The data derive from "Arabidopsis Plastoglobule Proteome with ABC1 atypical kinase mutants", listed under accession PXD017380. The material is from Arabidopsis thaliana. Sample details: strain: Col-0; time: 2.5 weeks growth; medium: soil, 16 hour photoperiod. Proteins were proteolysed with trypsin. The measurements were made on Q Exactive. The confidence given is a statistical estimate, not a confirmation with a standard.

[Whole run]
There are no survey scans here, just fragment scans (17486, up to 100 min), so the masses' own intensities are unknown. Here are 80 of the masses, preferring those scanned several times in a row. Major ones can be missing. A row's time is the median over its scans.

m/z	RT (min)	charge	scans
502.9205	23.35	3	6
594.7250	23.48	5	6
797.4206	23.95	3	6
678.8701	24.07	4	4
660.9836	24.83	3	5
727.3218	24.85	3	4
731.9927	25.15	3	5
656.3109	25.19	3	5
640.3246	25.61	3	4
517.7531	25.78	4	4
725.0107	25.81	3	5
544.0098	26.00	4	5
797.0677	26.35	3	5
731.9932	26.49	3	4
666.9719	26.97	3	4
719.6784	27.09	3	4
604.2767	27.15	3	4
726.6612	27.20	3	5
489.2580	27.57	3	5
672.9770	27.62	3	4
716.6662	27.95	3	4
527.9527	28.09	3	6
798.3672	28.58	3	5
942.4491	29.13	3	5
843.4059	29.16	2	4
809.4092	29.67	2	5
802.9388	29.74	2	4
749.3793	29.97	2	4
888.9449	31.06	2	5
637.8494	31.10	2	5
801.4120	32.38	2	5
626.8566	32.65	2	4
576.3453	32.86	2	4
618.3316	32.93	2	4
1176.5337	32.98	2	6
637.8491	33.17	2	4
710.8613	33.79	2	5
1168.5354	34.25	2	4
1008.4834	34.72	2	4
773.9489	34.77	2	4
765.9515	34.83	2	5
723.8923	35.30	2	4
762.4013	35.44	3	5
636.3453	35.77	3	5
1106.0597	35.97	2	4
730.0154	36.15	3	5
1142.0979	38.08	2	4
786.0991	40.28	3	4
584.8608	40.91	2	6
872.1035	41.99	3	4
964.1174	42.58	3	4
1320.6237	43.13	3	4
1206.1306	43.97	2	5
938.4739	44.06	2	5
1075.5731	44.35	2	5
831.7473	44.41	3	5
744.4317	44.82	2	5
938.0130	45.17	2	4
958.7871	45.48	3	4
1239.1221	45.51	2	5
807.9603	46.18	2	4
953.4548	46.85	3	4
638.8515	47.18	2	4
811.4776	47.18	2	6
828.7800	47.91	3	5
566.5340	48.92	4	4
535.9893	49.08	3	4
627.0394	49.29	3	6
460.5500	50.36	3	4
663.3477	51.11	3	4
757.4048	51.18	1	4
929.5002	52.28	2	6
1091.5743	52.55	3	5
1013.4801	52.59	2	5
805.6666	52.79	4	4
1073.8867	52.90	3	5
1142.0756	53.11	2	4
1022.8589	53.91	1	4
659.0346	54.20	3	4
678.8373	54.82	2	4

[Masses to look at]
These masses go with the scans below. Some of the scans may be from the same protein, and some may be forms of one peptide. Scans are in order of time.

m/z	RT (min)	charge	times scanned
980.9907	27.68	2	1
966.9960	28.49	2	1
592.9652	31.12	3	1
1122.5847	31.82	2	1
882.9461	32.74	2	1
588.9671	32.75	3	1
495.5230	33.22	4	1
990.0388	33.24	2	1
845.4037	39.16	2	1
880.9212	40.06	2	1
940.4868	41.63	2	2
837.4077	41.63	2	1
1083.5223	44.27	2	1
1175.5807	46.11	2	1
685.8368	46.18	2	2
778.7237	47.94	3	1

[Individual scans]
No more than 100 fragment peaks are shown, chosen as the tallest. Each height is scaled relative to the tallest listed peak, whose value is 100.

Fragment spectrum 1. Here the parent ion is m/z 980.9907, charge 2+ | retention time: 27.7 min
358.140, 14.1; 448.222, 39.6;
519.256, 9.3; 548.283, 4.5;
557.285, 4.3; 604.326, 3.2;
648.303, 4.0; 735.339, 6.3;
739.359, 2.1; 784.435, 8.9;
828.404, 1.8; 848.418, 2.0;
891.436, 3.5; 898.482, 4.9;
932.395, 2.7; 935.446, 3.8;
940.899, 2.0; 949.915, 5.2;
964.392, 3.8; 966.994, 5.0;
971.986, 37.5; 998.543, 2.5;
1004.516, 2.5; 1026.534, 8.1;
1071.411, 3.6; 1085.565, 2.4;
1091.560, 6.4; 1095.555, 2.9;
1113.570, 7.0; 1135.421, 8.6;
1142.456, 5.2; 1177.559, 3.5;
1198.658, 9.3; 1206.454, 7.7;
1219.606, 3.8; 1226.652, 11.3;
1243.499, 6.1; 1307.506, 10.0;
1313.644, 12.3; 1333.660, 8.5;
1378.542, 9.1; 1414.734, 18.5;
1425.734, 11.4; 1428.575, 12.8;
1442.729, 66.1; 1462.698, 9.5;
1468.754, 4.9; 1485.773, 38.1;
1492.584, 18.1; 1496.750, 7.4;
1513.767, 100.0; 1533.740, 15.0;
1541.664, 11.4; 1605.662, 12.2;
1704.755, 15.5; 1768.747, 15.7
Fragment ions: 448.222 -> y3 +WS[Formyl]K, 519.256 -> y4 +A, 648.303 -> y5 +E, 735.339 -> y6 +S, 848.418 -> y7 +L, 935.446 -> y8 +S, 1177.559 -> y10 +NQ, 784.435 -> b8, 898.482 -> b9 +N, 1026.534 -> b10 +Q, 1113.570 -> b11 +S, 557.285 -> b11^2, 1226.652 -> b12 +L, 1442.729 -> b14 +SE, 1513.767 -> b15 +A, 1095.555 -> b11-H2O, 548.283 -> b11-H2O^2, 1496.750 -> b15-NH3, 998.543 -> a10, 1198.658 -> a12, 1414.734 -> a14, 1485.773 -> a15, 971.986 -> prec-H2O^2
Peptide: RVSAGLAENQSLSEAWS[Formyl]K [long shot, 25%]; else RVSAGLAENQSLSEAWSK[Formyl] [long shot, 10%]
Source protein: a variant or close relative of Photosystem II CP47 reaction center protein (psbB, P56777), if the peptide is right

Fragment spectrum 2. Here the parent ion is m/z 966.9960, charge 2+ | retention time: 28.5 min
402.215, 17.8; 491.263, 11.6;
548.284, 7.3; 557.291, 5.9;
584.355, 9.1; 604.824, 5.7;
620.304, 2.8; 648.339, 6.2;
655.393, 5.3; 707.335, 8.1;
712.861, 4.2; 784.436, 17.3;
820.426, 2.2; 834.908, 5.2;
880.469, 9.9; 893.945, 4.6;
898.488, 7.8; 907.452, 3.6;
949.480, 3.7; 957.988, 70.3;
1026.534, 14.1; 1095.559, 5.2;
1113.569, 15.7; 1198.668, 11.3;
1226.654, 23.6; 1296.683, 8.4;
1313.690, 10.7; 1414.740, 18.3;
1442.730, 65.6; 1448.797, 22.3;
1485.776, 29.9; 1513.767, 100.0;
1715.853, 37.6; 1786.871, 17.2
Fragment ions: 491.263 -> y4, 620.304 -> y5 +E, 707.335 -> y6 +S, 820.426 -> y7 +L, 907.452 -> y8 +S, 584.355 -> b6, 655.393 -> b7 +A, 784.436 -> b8 +E, 898.488 -> b9 +N, 1026.534 -> b10 +Q, 1113.569 -> b11 +S, 557.291 -> b11^2, 1226.654 -> b12 +L, 1313.690 -> b13 +S, 1442.730 -> b14 +E, 1513.767 -> b15 +A, 1786.871 -> b17 +WS, 893.945 -> b17^2, 402.215 -> y3-H2O, 880.469 -> b9-H2O, 1095.559 -> b11-H2O, 548.284 -> b11-H2O^2, 604.824 -> b12-H2O^2, 648.339 -> b13-H2O^2, 712.861 -> b14-H2O^2, 1414.740 -> a14, 1485.776 -> a15, 957.988 -> prec-H2O^2
Peptide: RVSAGLAENQSLSEAWSK [near certain, 99%]
Source protein: a variant or close relative of Photosystem II CP47 reaction center protein (psbB, P56777)

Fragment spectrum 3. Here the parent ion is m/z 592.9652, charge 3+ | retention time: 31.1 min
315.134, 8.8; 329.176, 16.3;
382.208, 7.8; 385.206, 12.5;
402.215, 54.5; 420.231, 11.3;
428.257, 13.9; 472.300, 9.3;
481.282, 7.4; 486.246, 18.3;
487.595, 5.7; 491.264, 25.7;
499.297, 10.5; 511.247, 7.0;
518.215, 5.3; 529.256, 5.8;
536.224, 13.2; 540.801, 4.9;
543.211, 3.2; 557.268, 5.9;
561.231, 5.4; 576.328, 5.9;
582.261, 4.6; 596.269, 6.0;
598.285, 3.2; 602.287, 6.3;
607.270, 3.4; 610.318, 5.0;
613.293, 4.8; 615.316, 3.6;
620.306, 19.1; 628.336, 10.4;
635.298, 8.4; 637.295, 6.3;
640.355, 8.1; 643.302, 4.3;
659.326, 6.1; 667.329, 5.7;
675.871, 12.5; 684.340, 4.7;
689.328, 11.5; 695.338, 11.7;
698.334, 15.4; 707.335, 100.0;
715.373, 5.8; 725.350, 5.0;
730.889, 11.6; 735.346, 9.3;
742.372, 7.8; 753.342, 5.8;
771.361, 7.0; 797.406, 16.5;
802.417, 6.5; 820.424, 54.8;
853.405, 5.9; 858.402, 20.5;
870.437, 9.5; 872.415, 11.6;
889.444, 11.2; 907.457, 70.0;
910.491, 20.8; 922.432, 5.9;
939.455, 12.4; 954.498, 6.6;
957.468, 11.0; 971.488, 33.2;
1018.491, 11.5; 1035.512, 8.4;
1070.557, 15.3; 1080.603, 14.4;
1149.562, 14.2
Compared with scan 2, this peptide measures about 156.10 Da lighter. Shared peaks include that scan's y4, y5, y6, y7 and y8. Moved by the same mass: scan 2's b6 to 428.257 (b5 here), b7 to 499.297 (b6 here), b8 to 628.336 (b7 here), b9 to 742.372 (b8 here), b10 to 870.437 (b9 here).
Fragment ions: 420.231 -> y3 +WSK, 491.264 -> y4 +A, 620.306 -> y5 +E, 707.335 -> y6 +S, 820.424 -> y7 +L, 907.457 -> y8 +S, 1035.512 -> y9 +Q, 1149.562 -> y10 +N, 428.257 -> b5, 499.297 -> b6 +A, 628.336 -> b7 +E, 742.372 -> b8 +N, 870.437 -> b9 +Q, 957.468 -> b10 +S, 1070.557 -> b11 +L, 402.215 -> y3-H2O, 602.287 -> y5-H2O, 689.328 -> y6-H2O, 802.417 -> y7-H2O, 889.444 -> y8-H2O, 1018.491 -> y9-NH3, 481.282 -> b6-H2O, 610.318 -> b7-H2O, 725.350 -> b8-NH3, 853.405 -> b9-NH3, 939.455 -> b10-H2O, 315.134 -> int. AEN
Peptide: VSAGLAENQSLSEAWSK [near certain, 99%]
Source protein: a variant or close relative of Photosystem II CP47 reaction center protein (psbB, P56777)

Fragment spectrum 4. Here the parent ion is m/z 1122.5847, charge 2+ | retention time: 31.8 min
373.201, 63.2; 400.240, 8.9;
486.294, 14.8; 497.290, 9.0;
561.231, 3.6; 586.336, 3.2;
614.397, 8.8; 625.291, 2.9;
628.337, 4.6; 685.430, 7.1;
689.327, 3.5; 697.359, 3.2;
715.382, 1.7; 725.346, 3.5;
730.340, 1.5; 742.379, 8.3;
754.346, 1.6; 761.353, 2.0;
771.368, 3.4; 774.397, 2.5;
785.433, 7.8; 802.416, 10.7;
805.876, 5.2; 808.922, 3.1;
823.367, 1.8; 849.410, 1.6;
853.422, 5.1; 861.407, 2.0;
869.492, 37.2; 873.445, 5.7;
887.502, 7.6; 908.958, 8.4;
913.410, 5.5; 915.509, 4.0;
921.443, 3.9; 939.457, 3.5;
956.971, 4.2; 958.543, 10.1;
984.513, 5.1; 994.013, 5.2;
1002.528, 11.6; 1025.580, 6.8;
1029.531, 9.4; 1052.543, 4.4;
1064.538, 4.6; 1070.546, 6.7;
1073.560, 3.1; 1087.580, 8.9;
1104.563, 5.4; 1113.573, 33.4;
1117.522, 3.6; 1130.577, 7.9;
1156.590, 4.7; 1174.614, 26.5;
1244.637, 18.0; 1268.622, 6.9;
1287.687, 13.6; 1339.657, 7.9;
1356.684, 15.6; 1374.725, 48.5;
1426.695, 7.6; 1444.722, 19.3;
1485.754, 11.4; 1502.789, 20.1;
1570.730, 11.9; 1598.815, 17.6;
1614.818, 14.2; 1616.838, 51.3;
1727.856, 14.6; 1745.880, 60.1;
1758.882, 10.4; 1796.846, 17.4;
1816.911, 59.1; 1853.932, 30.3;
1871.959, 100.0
Compared with scan 3, the neutral mass is about 467.28 Da heavier. The peaks in common include scan 3's b7, b8 and b11. Moved by the same mass: that scan's y3 to 887.502 (y7 here), y4 to 958.543 (y8 here), y5 to 1087.580 (y9 here), y6 to 1174.614 (y10 here), y7 to 1287.687 (y11 here).
Fragment ions: 486.294 -> y4, 614.397 -> y5 +K, 887.502 -> y7 +WS, 958.543 -> y8 +A, 1087.580 -> y9 +E, 1174.614 -> y10 +S, 1287.687 -> y11 +L, 1374.725 -> y12 +S, 1502.789 -> y13 +Q, 1616.838 -> y14 +N, 808.922 -> y14^2, 1745.880 -> y15 +E, 873.445 -> y15^2, 1816.911 -> y16 +A, 908.958 -> y16^2, 994.013 -> y18^2 +GL, 1029.531 -> y19^2 +A, 628.337 -> b7, 742.379 -> b8 +N, 1070.546 -> b11 +QSL, 1758.882 -> b17, 1871.959 -> b18 +I, 869.492 -> y7-H2O, 1156.590 -> y10-H2O, 1485.754 -> y13-NH3, 1598.815 -> y14-H2O, 1727.856 -> y15-H2O, 1064.538 -> y20-NH3^2, 725.346 -> b8-NH3, 853.422 -> b9-NH3, 939.457 -> b10-H2O, 1052.543 -> b11-H2O, 1268.622 -> b13-H2O, 1339.657 -> b14-H2O, 1853.932 -> b18-H2O, 1113.573 -> prec-H2O^2
Peptide: VSAGLAENQSLSEAWSKIPEK [near certain, 99%]
Source protein: a variant or close relative of Photosystem II CP47 reaction center protein (psbB, P56777)

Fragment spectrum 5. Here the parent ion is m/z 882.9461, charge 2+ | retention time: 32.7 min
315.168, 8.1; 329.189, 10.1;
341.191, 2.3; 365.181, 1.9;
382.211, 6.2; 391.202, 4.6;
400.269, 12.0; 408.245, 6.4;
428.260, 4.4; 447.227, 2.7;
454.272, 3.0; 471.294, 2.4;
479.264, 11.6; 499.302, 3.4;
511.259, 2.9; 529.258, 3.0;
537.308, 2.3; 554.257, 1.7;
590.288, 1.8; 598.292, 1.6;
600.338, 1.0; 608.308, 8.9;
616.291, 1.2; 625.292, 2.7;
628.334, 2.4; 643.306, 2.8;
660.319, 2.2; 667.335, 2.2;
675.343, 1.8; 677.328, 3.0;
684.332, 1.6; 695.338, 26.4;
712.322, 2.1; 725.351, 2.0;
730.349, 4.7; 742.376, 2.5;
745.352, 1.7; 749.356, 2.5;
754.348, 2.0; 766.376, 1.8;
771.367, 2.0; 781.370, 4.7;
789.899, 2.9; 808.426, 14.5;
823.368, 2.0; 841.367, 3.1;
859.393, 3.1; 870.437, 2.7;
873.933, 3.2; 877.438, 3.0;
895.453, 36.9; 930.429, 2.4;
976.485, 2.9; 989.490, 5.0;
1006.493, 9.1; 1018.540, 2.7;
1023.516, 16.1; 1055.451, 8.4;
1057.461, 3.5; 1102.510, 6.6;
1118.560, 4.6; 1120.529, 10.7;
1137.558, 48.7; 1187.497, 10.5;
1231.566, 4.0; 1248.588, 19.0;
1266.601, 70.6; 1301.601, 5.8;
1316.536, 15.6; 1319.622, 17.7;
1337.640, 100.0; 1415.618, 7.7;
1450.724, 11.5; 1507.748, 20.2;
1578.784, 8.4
Fragment ions: 479.264 -> y4, 608.308 -> y5 +E, 695.338 -> y6 +S, 808.426 -> y7 +L, 895.453 -> y8 +S, 1023.516 -> y9 +Q, 1137.558 -> y10 +N, 1266.601 -> y11 +E, 1337.640 -> y12 +A, 1450.724 -> y13 +L, 1507.748 -> y14 +G, 1578.784 -> y15 +A, 789.899 -> y15^2, 315.168 -> b4, 628.334 -> b7 +LAE, 742.376 -> b8 +N, 870.437 -> b9 +Q, 391.202 -> y3-NH3, 677.328 -> y6-H2O, 877.438 -> y8-H2O, 1006.493 -> y9-NH3, 1120.529 -> y10-NH3, 1248.588 -> y11-H2O, 625.292 -> y11-NH3^2, 1319.622 -> y12-H2O, 660.319 -> y12-H2O^2, 725.351 -> b8-NH3, 600.338 -> a7, 873.933 -> prec-H2O^2
Peptide: VSAGLAENQSLSEAW[Trp->Kynurenin]AK [very likely, 85%]
Source protein: Photosystem II CP47 reaction center protein (psbB, P56777)

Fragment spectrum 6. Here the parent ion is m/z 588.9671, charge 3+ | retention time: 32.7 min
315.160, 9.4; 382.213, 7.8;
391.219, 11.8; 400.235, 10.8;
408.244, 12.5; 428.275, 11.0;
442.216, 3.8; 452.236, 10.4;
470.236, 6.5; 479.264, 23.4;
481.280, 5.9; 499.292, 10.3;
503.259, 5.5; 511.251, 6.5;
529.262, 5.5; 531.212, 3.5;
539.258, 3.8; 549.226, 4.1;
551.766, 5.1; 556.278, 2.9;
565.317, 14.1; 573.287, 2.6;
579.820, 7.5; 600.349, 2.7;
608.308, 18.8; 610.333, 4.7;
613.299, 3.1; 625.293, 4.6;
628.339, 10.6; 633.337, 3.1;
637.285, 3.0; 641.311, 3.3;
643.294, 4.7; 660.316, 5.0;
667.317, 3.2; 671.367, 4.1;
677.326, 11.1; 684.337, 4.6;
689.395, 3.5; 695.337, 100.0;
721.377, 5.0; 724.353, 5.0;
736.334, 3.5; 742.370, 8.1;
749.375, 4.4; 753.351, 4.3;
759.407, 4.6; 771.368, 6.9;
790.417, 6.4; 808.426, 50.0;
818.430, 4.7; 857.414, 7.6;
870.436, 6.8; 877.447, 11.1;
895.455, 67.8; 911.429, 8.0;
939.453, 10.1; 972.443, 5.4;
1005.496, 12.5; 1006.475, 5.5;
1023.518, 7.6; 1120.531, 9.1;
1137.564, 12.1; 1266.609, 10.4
The same neutral mass as scan 5, at another charge and at about the same time. The peaks in common include that scan's y4, y5, y6, y7, y8, y9, y10 and y11.
Fragment ions: 479.264 -> y4, 608.308 -> y5 +E, 695.337 -> y6 +S, 808.426 -> y7 +L, 895.455 -> y8 +S, 1023.518 -> y9 +Q, 1137.564 -> y10 +N, 1266.609 -> y11 +E, 499.292 -> b6, 628.339 -> b7 +E, 742.370 -> b8 +N, 870.436 -> b9 +Q, 677.326 -> y6-H2O, 790.417 -> y7-H2O, 877.447 -> y8-H2O, 1005.496 -> y9-H2O, 1006.475 -> y9-NH3, 503.259 -> y9-H2O^2, 1120.531 -> y10-NH3, 625.293 -> y11-NH3^2, 660.316 -> y12-H2O^2, 481.280 -> b6-H2O, 610.333 -> b7-H2O, 939.453 -> b10-H2O
Peptide: VSAGLAENQSLSEAW[Trp->Kynurenin]AK [very likely, 85%]
Source protein: Photosystem II CP47 reaction center protein (psbB, P56777)

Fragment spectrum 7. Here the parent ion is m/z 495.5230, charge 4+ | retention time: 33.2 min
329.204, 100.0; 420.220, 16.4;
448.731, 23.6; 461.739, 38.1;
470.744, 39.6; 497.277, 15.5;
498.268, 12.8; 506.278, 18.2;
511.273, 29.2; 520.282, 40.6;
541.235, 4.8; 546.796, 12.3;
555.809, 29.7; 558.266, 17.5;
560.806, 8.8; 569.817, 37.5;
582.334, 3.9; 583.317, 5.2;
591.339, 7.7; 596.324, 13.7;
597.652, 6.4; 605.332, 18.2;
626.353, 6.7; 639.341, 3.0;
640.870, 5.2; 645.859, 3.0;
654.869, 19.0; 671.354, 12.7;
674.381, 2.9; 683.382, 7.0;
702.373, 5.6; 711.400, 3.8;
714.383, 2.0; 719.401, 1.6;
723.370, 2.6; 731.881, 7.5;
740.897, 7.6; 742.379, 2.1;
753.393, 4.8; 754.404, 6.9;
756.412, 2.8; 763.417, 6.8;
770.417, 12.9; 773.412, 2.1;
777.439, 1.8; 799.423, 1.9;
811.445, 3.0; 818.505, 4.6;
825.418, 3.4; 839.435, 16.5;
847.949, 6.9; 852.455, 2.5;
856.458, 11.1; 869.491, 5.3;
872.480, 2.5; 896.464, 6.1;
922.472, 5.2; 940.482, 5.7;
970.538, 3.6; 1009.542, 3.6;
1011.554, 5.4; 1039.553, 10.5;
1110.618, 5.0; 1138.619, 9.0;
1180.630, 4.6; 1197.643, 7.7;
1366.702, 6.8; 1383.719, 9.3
Fragment ions: 558.266 -> y5, 671.354 -> y6 +L, 770.417 -> y7 +V, 869.491 -> y8 +V, 970.538 -> y9 +T, 763.417 -> y13^2, 856.458 -> y14^2 +W, 773.412 -> b6, 872.480 -> b7 +V, 1009.542 -> b8 +H, 605.332 -> b10^2 +TV, 654.869 -> b11^2 +V, 583.317 -> b15^3, 541.235 -> y5-NH3, 753.393 -> y7-NH3, 852.455 -> y8-NH3, 847.949 -> y14-NH3^2, 896.464 -> y15-NH3^2, 546.796 -> b9-H2O^2, 596.324 -> b10-H2O^2, 645.859 -> b11-H2O^2, 702.373 -> int. PWYRV, 839.435 -> int. PWYRVH
Peptide: GLPWYRVHTVVLNDPGR [near certain, 99%]
Source protein: Photosystem II CP47 reaction center protein (psbB, P56777)

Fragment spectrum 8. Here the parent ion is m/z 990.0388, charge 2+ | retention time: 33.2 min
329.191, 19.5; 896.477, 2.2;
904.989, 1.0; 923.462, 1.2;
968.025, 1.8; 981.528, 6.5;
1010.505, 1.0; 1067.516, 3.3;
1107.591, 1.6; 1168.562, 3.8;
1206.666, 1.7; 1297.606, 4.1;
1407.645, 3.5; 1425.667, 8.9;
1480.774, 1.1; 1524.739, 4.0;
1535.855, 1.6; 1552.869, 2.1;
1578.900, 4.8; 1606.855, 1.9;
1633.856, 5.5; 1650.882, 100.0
Fragment ions: 329.191 -> y3 +PGR, 1107.591 -> y10, 1206.666 -> y11 +V, 904.989 -> y15^2, 1535.855 -> b13, 1650.882 -> b14 +D, 896.477 -> y15-NH3^2, 1633.856 -> b14-NH3, 981.528 -> prec-NH3^2
Peptide: GLPWYRVHTVVLNDPGR [very likely, 90%]
Source protein: Photosystem II CP47 reaction center protein (psbB, P56777)
Probable second peptide in the scan: TINQVQETGSSVFDATQR (2+, m/z 990.99): 923.462 -> y8, 1067.516 -> y10, 1168.562 -> y11, 1297.606 -> y12, 1425.667 -> y13, 1524.739 -> y14

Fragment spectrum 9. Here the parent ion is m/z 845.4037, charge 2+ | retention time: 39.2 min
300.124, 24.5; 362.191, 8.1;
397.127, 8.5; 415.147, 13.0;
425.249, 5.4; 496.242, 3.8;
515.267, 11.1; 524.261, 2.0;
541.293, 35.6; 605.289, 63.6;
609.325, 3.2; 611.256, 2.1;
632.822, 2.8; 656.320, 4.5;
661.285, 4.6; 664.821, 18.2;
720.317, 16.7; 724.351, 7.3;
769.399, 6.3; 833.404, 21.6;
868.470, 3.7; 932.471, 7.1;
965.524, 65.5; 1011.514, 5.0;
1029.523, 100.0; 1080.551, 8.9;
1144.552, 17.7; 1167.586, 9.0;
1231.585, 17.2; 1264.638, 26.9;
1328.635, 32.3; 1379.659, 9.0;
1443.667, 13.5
Fragment ions: 605.289 -> y4, 720.317 -> y5 +D, 833.404 -> y6 +L, 932.471 -> y7 +V, 1029.523 -> y8 +P, 515.267 -> y8^2, 1144.552 -> y9 +D, 1231.585 -> y10 +S, 1328.635 -> y11 +P, 664.821 -> y11^2, 1443.667 -> y12 +D, 661.285 -> b6, 541.293 -> y4-CH4SO, 656.320 -> y5-CH4SO, 769.399 -> y6-CH4SO, 868.470 -> y7-CH4SO, 965.524 -> y8-CH4SO, 1011.514 -> y8-H2O, 1080.551 -> y9-CH4SO, 1167.586 -> y10-CH4SO, 1264.638 -> y11-CH4SO, 632.822 -> y11-CH4SO^2, 1379.659 -> y12-CH4SO, 415.147 -> int. DPSD, 496.242 -> int. PSDPV, 609.325 -> int. PSDPVL
Peptide: VFDPSDPVLDPM[Oxidation]WR [toss-up, 60%]; else VFDPSDPVLDPMW[Oxidation]R [long shot, 30%]; else VFDPSDPVLDP[Oxidation]MWR [long shot, 5%]
Source protein: Photosystem II CP47 reaction center protein (psbB, P56777)

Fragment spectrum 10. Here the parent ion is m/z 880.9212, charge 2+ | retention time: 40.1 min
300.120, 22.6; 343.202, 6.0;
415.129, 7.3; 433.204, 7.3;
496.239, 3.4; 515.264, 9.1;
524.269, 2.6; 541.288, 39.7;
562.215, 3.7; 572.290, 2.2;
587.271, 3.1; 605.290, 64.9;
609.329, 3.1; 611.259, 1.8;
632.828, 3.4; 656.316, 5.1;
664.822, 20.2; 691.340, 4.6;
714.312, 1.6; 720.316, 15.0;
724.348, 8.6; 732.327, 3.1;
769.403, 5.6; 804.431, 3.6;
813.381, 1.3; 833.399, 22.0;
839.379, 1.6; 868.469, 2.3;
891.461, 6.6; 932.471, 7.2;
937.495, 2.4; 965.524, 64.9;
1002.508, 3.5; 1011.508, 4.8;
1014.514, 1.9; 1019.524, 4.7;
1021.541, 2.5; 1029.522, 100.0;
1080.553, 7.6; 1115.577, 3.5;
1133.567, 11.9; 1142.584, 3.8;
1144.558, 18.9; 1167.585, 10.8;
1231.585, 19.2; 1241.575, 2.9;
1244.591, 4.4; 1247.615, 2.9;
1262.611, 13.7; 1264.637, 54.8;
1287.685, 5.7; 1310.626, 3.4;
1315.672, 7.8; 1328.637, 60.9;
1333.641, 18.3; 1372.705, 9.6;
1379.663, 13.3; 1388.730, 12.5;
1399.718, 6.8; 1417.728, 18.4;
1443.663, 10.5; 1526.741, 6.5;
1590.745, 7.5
Fragment ions: 605.290 -> y4, 720.316 -> y5 +D, 833.399 -> y6 +L, 932.471 -> y7 +V, 1029.522 -> y8 +P, 515.264 -> y8^2, 1144.558 -> y9 +D, 1231.585 -> y10 +S, 1328.637 -> y11 +P, 664.822 -> y11^2, 1443.663 -> y12 +D, 1590.745 -> y13 +F, 732.327 -> b7, 541.288 -> y4-CH4SO, 656.316 -> y5-CH4SO, 769.403 -> y6-CH4SO, 868.469 -> y7-CH4SO, 965.524 -> y8-CH4SO, 1011.508 -> y8-H2O, 1080.553 -> y9-CH4SO, 1167.585 -> y10-CH4SO, 1264.637 -> y11-CH4SO, 1310.626 -> y11-H2O, 1379.663 -> y12-CH4SO, 1526.741 -> y13-CH4SO, 714.312 -> b7-H2O, 300.120 -> int. DPS, 496.239 -> int. PSDPV, 609.329 -> int. PSDPVL
Peptide: AVFDPSDPVLDPM[Oxidation]WR [likely, 65%]; else AVFDPSDPVLDPMW[Oxidation]R [long shot, 30%]; else AVFDPSDPVLDP[Oxidation]MWR [long shot, 5%]
Source protein: Photosystem II CP47 reaction center protein (psbB, P56777)

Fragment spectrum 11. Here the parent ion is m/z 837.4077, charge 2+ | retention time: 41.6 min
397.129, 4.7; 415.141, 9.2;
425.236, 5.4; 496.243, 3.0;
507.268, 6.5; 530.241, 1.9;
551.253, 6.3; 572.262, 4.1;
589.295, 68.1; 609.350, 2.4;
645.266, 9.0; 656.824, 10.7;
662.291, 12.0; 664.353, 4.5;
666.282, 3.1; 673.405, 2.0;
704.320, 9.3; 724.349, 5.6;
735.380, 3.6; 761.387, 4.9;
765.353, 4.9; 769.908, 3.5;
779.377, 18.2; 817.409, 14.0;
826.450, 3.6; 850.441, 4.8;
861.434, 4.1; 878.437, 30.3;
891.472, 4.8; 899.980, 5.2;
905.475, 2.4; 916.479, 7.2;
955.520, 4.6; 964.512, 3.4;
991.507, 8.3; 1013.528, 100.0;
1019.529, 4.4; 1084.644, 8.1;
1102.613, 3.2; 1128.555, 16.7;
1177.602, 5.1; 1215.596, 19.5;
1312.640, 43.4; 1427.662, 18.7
Fragment ions: 589.295 -> y4, 704.320 -> y5 +D, 817.409 -> y6 +L, 916.479 -> y7 +V, 1013.528 -> y8 +P, 507.268 -> y8^2, 1128.555 -> y9 +D, 1215.596 -> y10 +S, 1312.640 -> y11 +P, 656.824 -> y11^2, 1427.662 -> y12 +D, 572.262 -> y4-NH3, 496.243 -> int. PSDPV
Peptide: VFDPSDPVLDPMWR [near certain, 99%]
Source protein: Photosystem II CP47 reaction center protein (psbB, P56777)

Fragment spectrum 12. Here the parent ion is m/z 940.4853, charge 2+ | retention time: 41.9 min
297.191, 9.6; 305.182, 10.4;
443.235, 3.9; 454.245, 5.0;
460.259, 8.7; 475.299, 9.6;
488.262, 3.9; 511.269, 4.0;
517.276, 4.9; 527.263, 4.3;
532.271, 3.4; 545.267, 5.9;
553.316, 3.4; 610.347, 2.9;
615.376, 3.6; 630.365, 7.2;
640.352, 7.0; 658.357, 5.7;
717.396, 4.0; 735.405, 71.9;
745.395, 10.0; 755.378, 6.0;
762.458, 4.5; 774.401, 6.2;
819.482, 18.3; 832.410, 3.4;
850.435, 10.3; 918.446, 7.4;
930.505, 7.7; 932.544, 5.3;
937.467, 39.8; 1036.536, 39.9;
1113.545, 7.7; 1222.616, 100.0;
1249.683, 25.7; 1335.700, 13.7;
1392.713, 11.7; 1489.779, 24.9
Fragment ions: 305.182 -> y3 +TGK, 735.405 -> y7, 850.435 -> y8 +D, 937.467 -> y9 +S, 1036.536 -> y10 +V, 1222.616 -> y11 +W, 1335.700 -> y12 +I, 1392.713 -> y13 +G, 1489.779 -> y14 +P, 745.395 -> y14^2, 545.267 -> b6, 658.357 -> b7 +I, 717.396 -> y7-H2O, 527.263 -> b6-H2O, 640.352 -> b7-H2O, 517.276 -> a6, 630.365 -> a7, 454.245 -> int. PGIW, 553.316 -> int. PGIWV
Peptide: GLYGPGIWVSDPYGLTGK [near certain, 99%]
Source protein: Photosystem II CP47 reaction center protein (psbB, P56777)

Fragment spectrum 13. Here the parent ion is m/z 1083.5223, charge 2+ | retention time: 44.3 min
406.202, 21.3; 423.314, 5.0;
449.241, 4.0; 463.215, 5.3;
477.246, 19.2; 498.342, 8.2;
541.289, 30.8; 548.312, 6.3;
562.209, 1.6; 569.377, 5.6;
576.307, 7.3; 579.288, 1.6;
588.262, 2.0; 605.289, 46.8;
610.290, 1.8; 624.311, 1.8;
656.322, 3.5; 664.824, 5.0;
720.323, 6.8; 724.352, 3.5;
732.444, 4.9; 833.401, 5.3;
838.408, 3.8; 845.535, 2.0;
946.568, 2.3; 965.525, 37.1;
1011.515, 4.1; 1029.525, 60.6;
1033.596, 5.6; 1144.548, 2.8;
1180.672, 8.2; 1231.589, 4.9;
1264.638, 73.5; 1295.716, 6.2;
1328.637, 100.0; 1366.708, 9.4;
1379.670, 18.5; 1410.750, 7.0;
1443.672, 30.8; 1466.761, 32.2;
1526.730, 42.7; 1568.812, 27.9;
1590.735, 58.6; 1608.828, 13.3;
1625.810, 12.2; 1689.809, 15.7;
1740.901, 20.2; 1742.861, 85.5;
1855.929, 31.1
Fragment ions: 605.289 -> y4, 720.323 -> y5 +D, 833.401 -> y6 +L, 1029.525 -> y8 +PV, 1144.548 -> y9 +D, 1231.589 -> y10 +S, 1328.637 -> y11 +P, 664.824 -> y11^2, 1443.672 -> y12 +D, 1590.735 -> y13 +F, 1689.809 -> y14 +V, 406.202 -> b3 +YEL, 477.246 -> b4 +A, 576.307 -> b5 +V, 838.408 -> b7 +FD, 541.289 -> y4-CH4SO, 588.262 -> y4-NH3, 656.322 -> y5-CH4SO, 965.525 -> y8-CH4SO, 1011.515 -> y8-H2O, 1264.638 -> y11-CH4SO, 1379.670 -> y12-CH4SO, 1526.730 -> y13-CH4SO, 1625.810 -> y14-CH4SO, 1855.929 -> y16-H2O, 449.241 -> a4, 548.312 -> a5
Peptide: YELAVFDPSDPVLDPM[Oxidation]WR [toss-up, 55%]; else YELAVFDPSDPVLDPMW[Oxidation]R [long shot, 35%]; else YELAVFDPSDPVLDP[Oxidation]MWR [long shot, 10%]
Source protein: Photosystem II CP47 reaction center protein (psbB, P56777)

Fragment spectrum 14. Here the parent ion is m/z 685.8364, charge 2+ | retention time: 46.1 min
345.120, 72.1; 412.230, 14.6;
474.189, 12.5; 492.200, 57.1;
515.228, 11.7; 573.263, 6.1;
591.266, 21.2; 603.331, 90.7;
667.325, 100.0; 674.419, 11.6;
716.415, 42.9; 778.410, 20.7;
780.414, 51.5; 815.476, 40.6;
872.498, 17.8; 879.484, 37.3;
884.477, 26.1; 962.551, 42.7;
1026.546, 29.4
Fragment ions: 667.325 -> y5, 780.414 -> y6 +I, 879.484 -> y7 +V, 1026.546 -> y8 +F, 345.120 -> b3 +[Formyl]-QGM, 492.200 -> b4 +F, 591.266 -> b5 +V, 603.331 -> y5-CH4SO, 716.415 -> y6-CH4SO, 962.551 -> y8-CH4SO, 474.189 -> b4-H2O, 573.263 -> b5-H2O
Peptide: [Formyl]-QGMFVIPFM[Oxidation]TR [long shot, 35%]
Source protein: Photosystem II CP47 reaction center protein (psbB, P56777), if the peptide is right

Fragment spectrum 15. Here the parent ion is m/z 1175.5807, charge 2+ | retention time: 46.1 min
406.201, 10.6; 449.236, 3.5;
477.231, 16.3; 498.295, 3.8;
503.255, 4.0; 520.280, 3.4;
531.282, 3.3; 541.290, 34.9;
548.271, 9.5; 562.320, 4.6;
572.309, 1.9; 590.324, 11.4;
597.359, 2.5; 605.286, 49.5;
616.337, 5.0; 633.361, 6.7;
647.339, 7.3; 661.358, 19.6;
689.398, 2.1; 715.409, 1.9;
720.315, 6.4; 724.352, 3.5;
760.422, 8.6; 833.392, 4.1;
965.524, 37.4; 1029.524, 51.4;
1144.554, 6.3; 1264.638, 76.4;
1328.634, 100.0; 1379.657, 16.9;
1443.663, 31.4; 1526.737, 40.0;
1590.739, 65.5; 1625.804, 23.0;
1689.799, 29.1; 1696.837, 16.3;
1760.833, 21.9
Fragment ions: 605.286 -> y4, 720.315 -> y5 +D, 833.392 -> y6 +L, 1029.524 -> y8 +PV, 1144.554 -> y9 +D, 1328.634 -> y11 +PS, 1443.663 -> y12 +D, 1590.739 -> y13 +F, 1689.799 -> y14 +V, 1760.833 -> y15 +A, 477.231 -> b4, 590.324 -> b5 +L, 661.358 -> b6 +A, 760.422 -> b7 +V, 541.290 -> y4-CH4SO, 965.524 -> y8-CH4SO, 1264.638 -> y11-CH4SO, 1379.657 -> y12-CH4SO, 1526.737 -> y13-CH4SO, 1625.804 -> y14-CH4SO, 1696.837 -> y15-CH4SO, 572.309 -> b5-H2O, 633.361 -> a6, 406.201 -> int. LYE
Peptide: ALYELAVFDPSDPVLDPM[Oxidation]WR [toss-up, 60%]; else ALYELAVFDPSDPVLDPMW[Oxidation]R [long shot, 30%]; else ALYELAVFDPSDPVLDP[Oxidation]MWR [long shot, 5%]
Source protein: Photosystem II CP47 reaction center protein (psbB, P56777)

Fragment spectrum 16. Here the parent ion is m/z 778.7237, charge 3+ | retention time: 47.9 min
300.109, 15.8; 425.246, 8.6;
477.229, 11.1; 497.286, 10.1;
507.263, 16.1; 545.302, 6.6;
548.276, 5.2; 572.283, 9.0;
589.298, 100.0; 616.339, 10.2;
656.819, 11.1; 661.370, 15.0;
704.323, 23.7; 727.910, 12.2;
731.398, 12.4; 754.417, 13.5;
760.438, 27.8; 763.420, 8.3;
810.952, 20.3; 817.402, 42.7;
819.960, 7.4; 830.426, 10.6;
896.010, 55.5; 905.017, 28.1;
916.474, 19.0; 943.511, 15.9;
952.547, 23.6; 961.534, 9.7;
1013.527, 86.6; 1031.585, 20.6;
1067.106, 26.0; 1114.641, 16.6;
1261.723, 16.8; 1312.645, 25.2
Against scan 11, the neutral mass is about 660.35 Da heavier. Shared peaks include scan 11's y4, y5, y6, y7, y8, y8^2, y11 and y11^2.
Fragment ions: 589.298 -> y4, 704.323 -> y5 +D, 817.402 -> y6 +L, 916.474 -> y7 +V, 1013.527 -> y8 +P, 507.263 -> y8^2, 1312.645 -> y11 +PSD, 656.819 -> y11^2, 477.229 -> b4, 760.438 -> b7 +LAV
Peptide: ALYELAVFDPSDPVLDPMWR [very likely, 90%]
Source protein: Photosystem II CP47 reaction center protein (psbB, P56777)

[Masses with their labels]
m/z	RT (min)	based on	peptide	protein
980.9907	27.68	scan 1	RVSAGLAENQSLSEAWS[Formyl]K (only a guess)	a variant or close relative of psbB, if the peptide is right
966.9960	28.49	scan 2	RVSAGLAENQSLSEAWSK	a variant or close relative of psbB
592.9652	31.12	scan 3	VSAGLAENQSLSEAWSK	a variant or close relative of psbB
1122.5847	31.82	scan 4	VSAGLAENQSLSEAWSKIPEK	a variant or close relative of psbB
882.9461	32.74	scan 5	VSAGLAENQSLSEAW[Trp->Kynurenin]AK	psbB
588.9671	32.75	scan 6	VSAGLAENQSLSEAW[Trp->Kynurenin]AK	psbB
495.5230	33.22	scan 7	GLPWYRVHTVVLNDPGR	psbB
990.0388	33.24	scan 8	GLPWYRVHTVVLNDPGR	psbB
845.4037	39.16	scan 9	VFDPSDPVLDPM[Oxidation]WR (site uncertain)	psbB
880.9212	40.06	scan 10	AVFDPSDPVLDPM[Oxidation]WR (site uncertain)	psbB
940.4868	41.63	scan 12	GLYGPGIWVSDPYGLTGK	psbB
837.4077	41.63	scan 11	VFDPSDPVLDPMWR	psbB
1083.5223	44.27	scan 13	YELAVFDPSDPVLDPM[Oxidation]WR (site uncertain)	psbB
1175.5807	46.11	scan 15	ALYELAVFDPSDPVLDPM[Oxidation]WR (site uncertain)	psbB
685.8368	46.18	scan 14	[Formyl]-QGMFVIPFM[Oxidation]TR (only a guess)	psbB, if the peptide is right
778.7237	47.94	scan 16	ALYELAVFDPSDPVLDPMWR	psbB

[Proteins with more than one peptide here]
- Scans 2, 3, 4, 5, 6, 7, 8, 9, 10, 11, 12, 13, 15 and 16: 10 peptides of Photosystem II CP47 reaction center protein (psbB, P56777) or of its close relatives. Scans 1 and 14 may belong here too.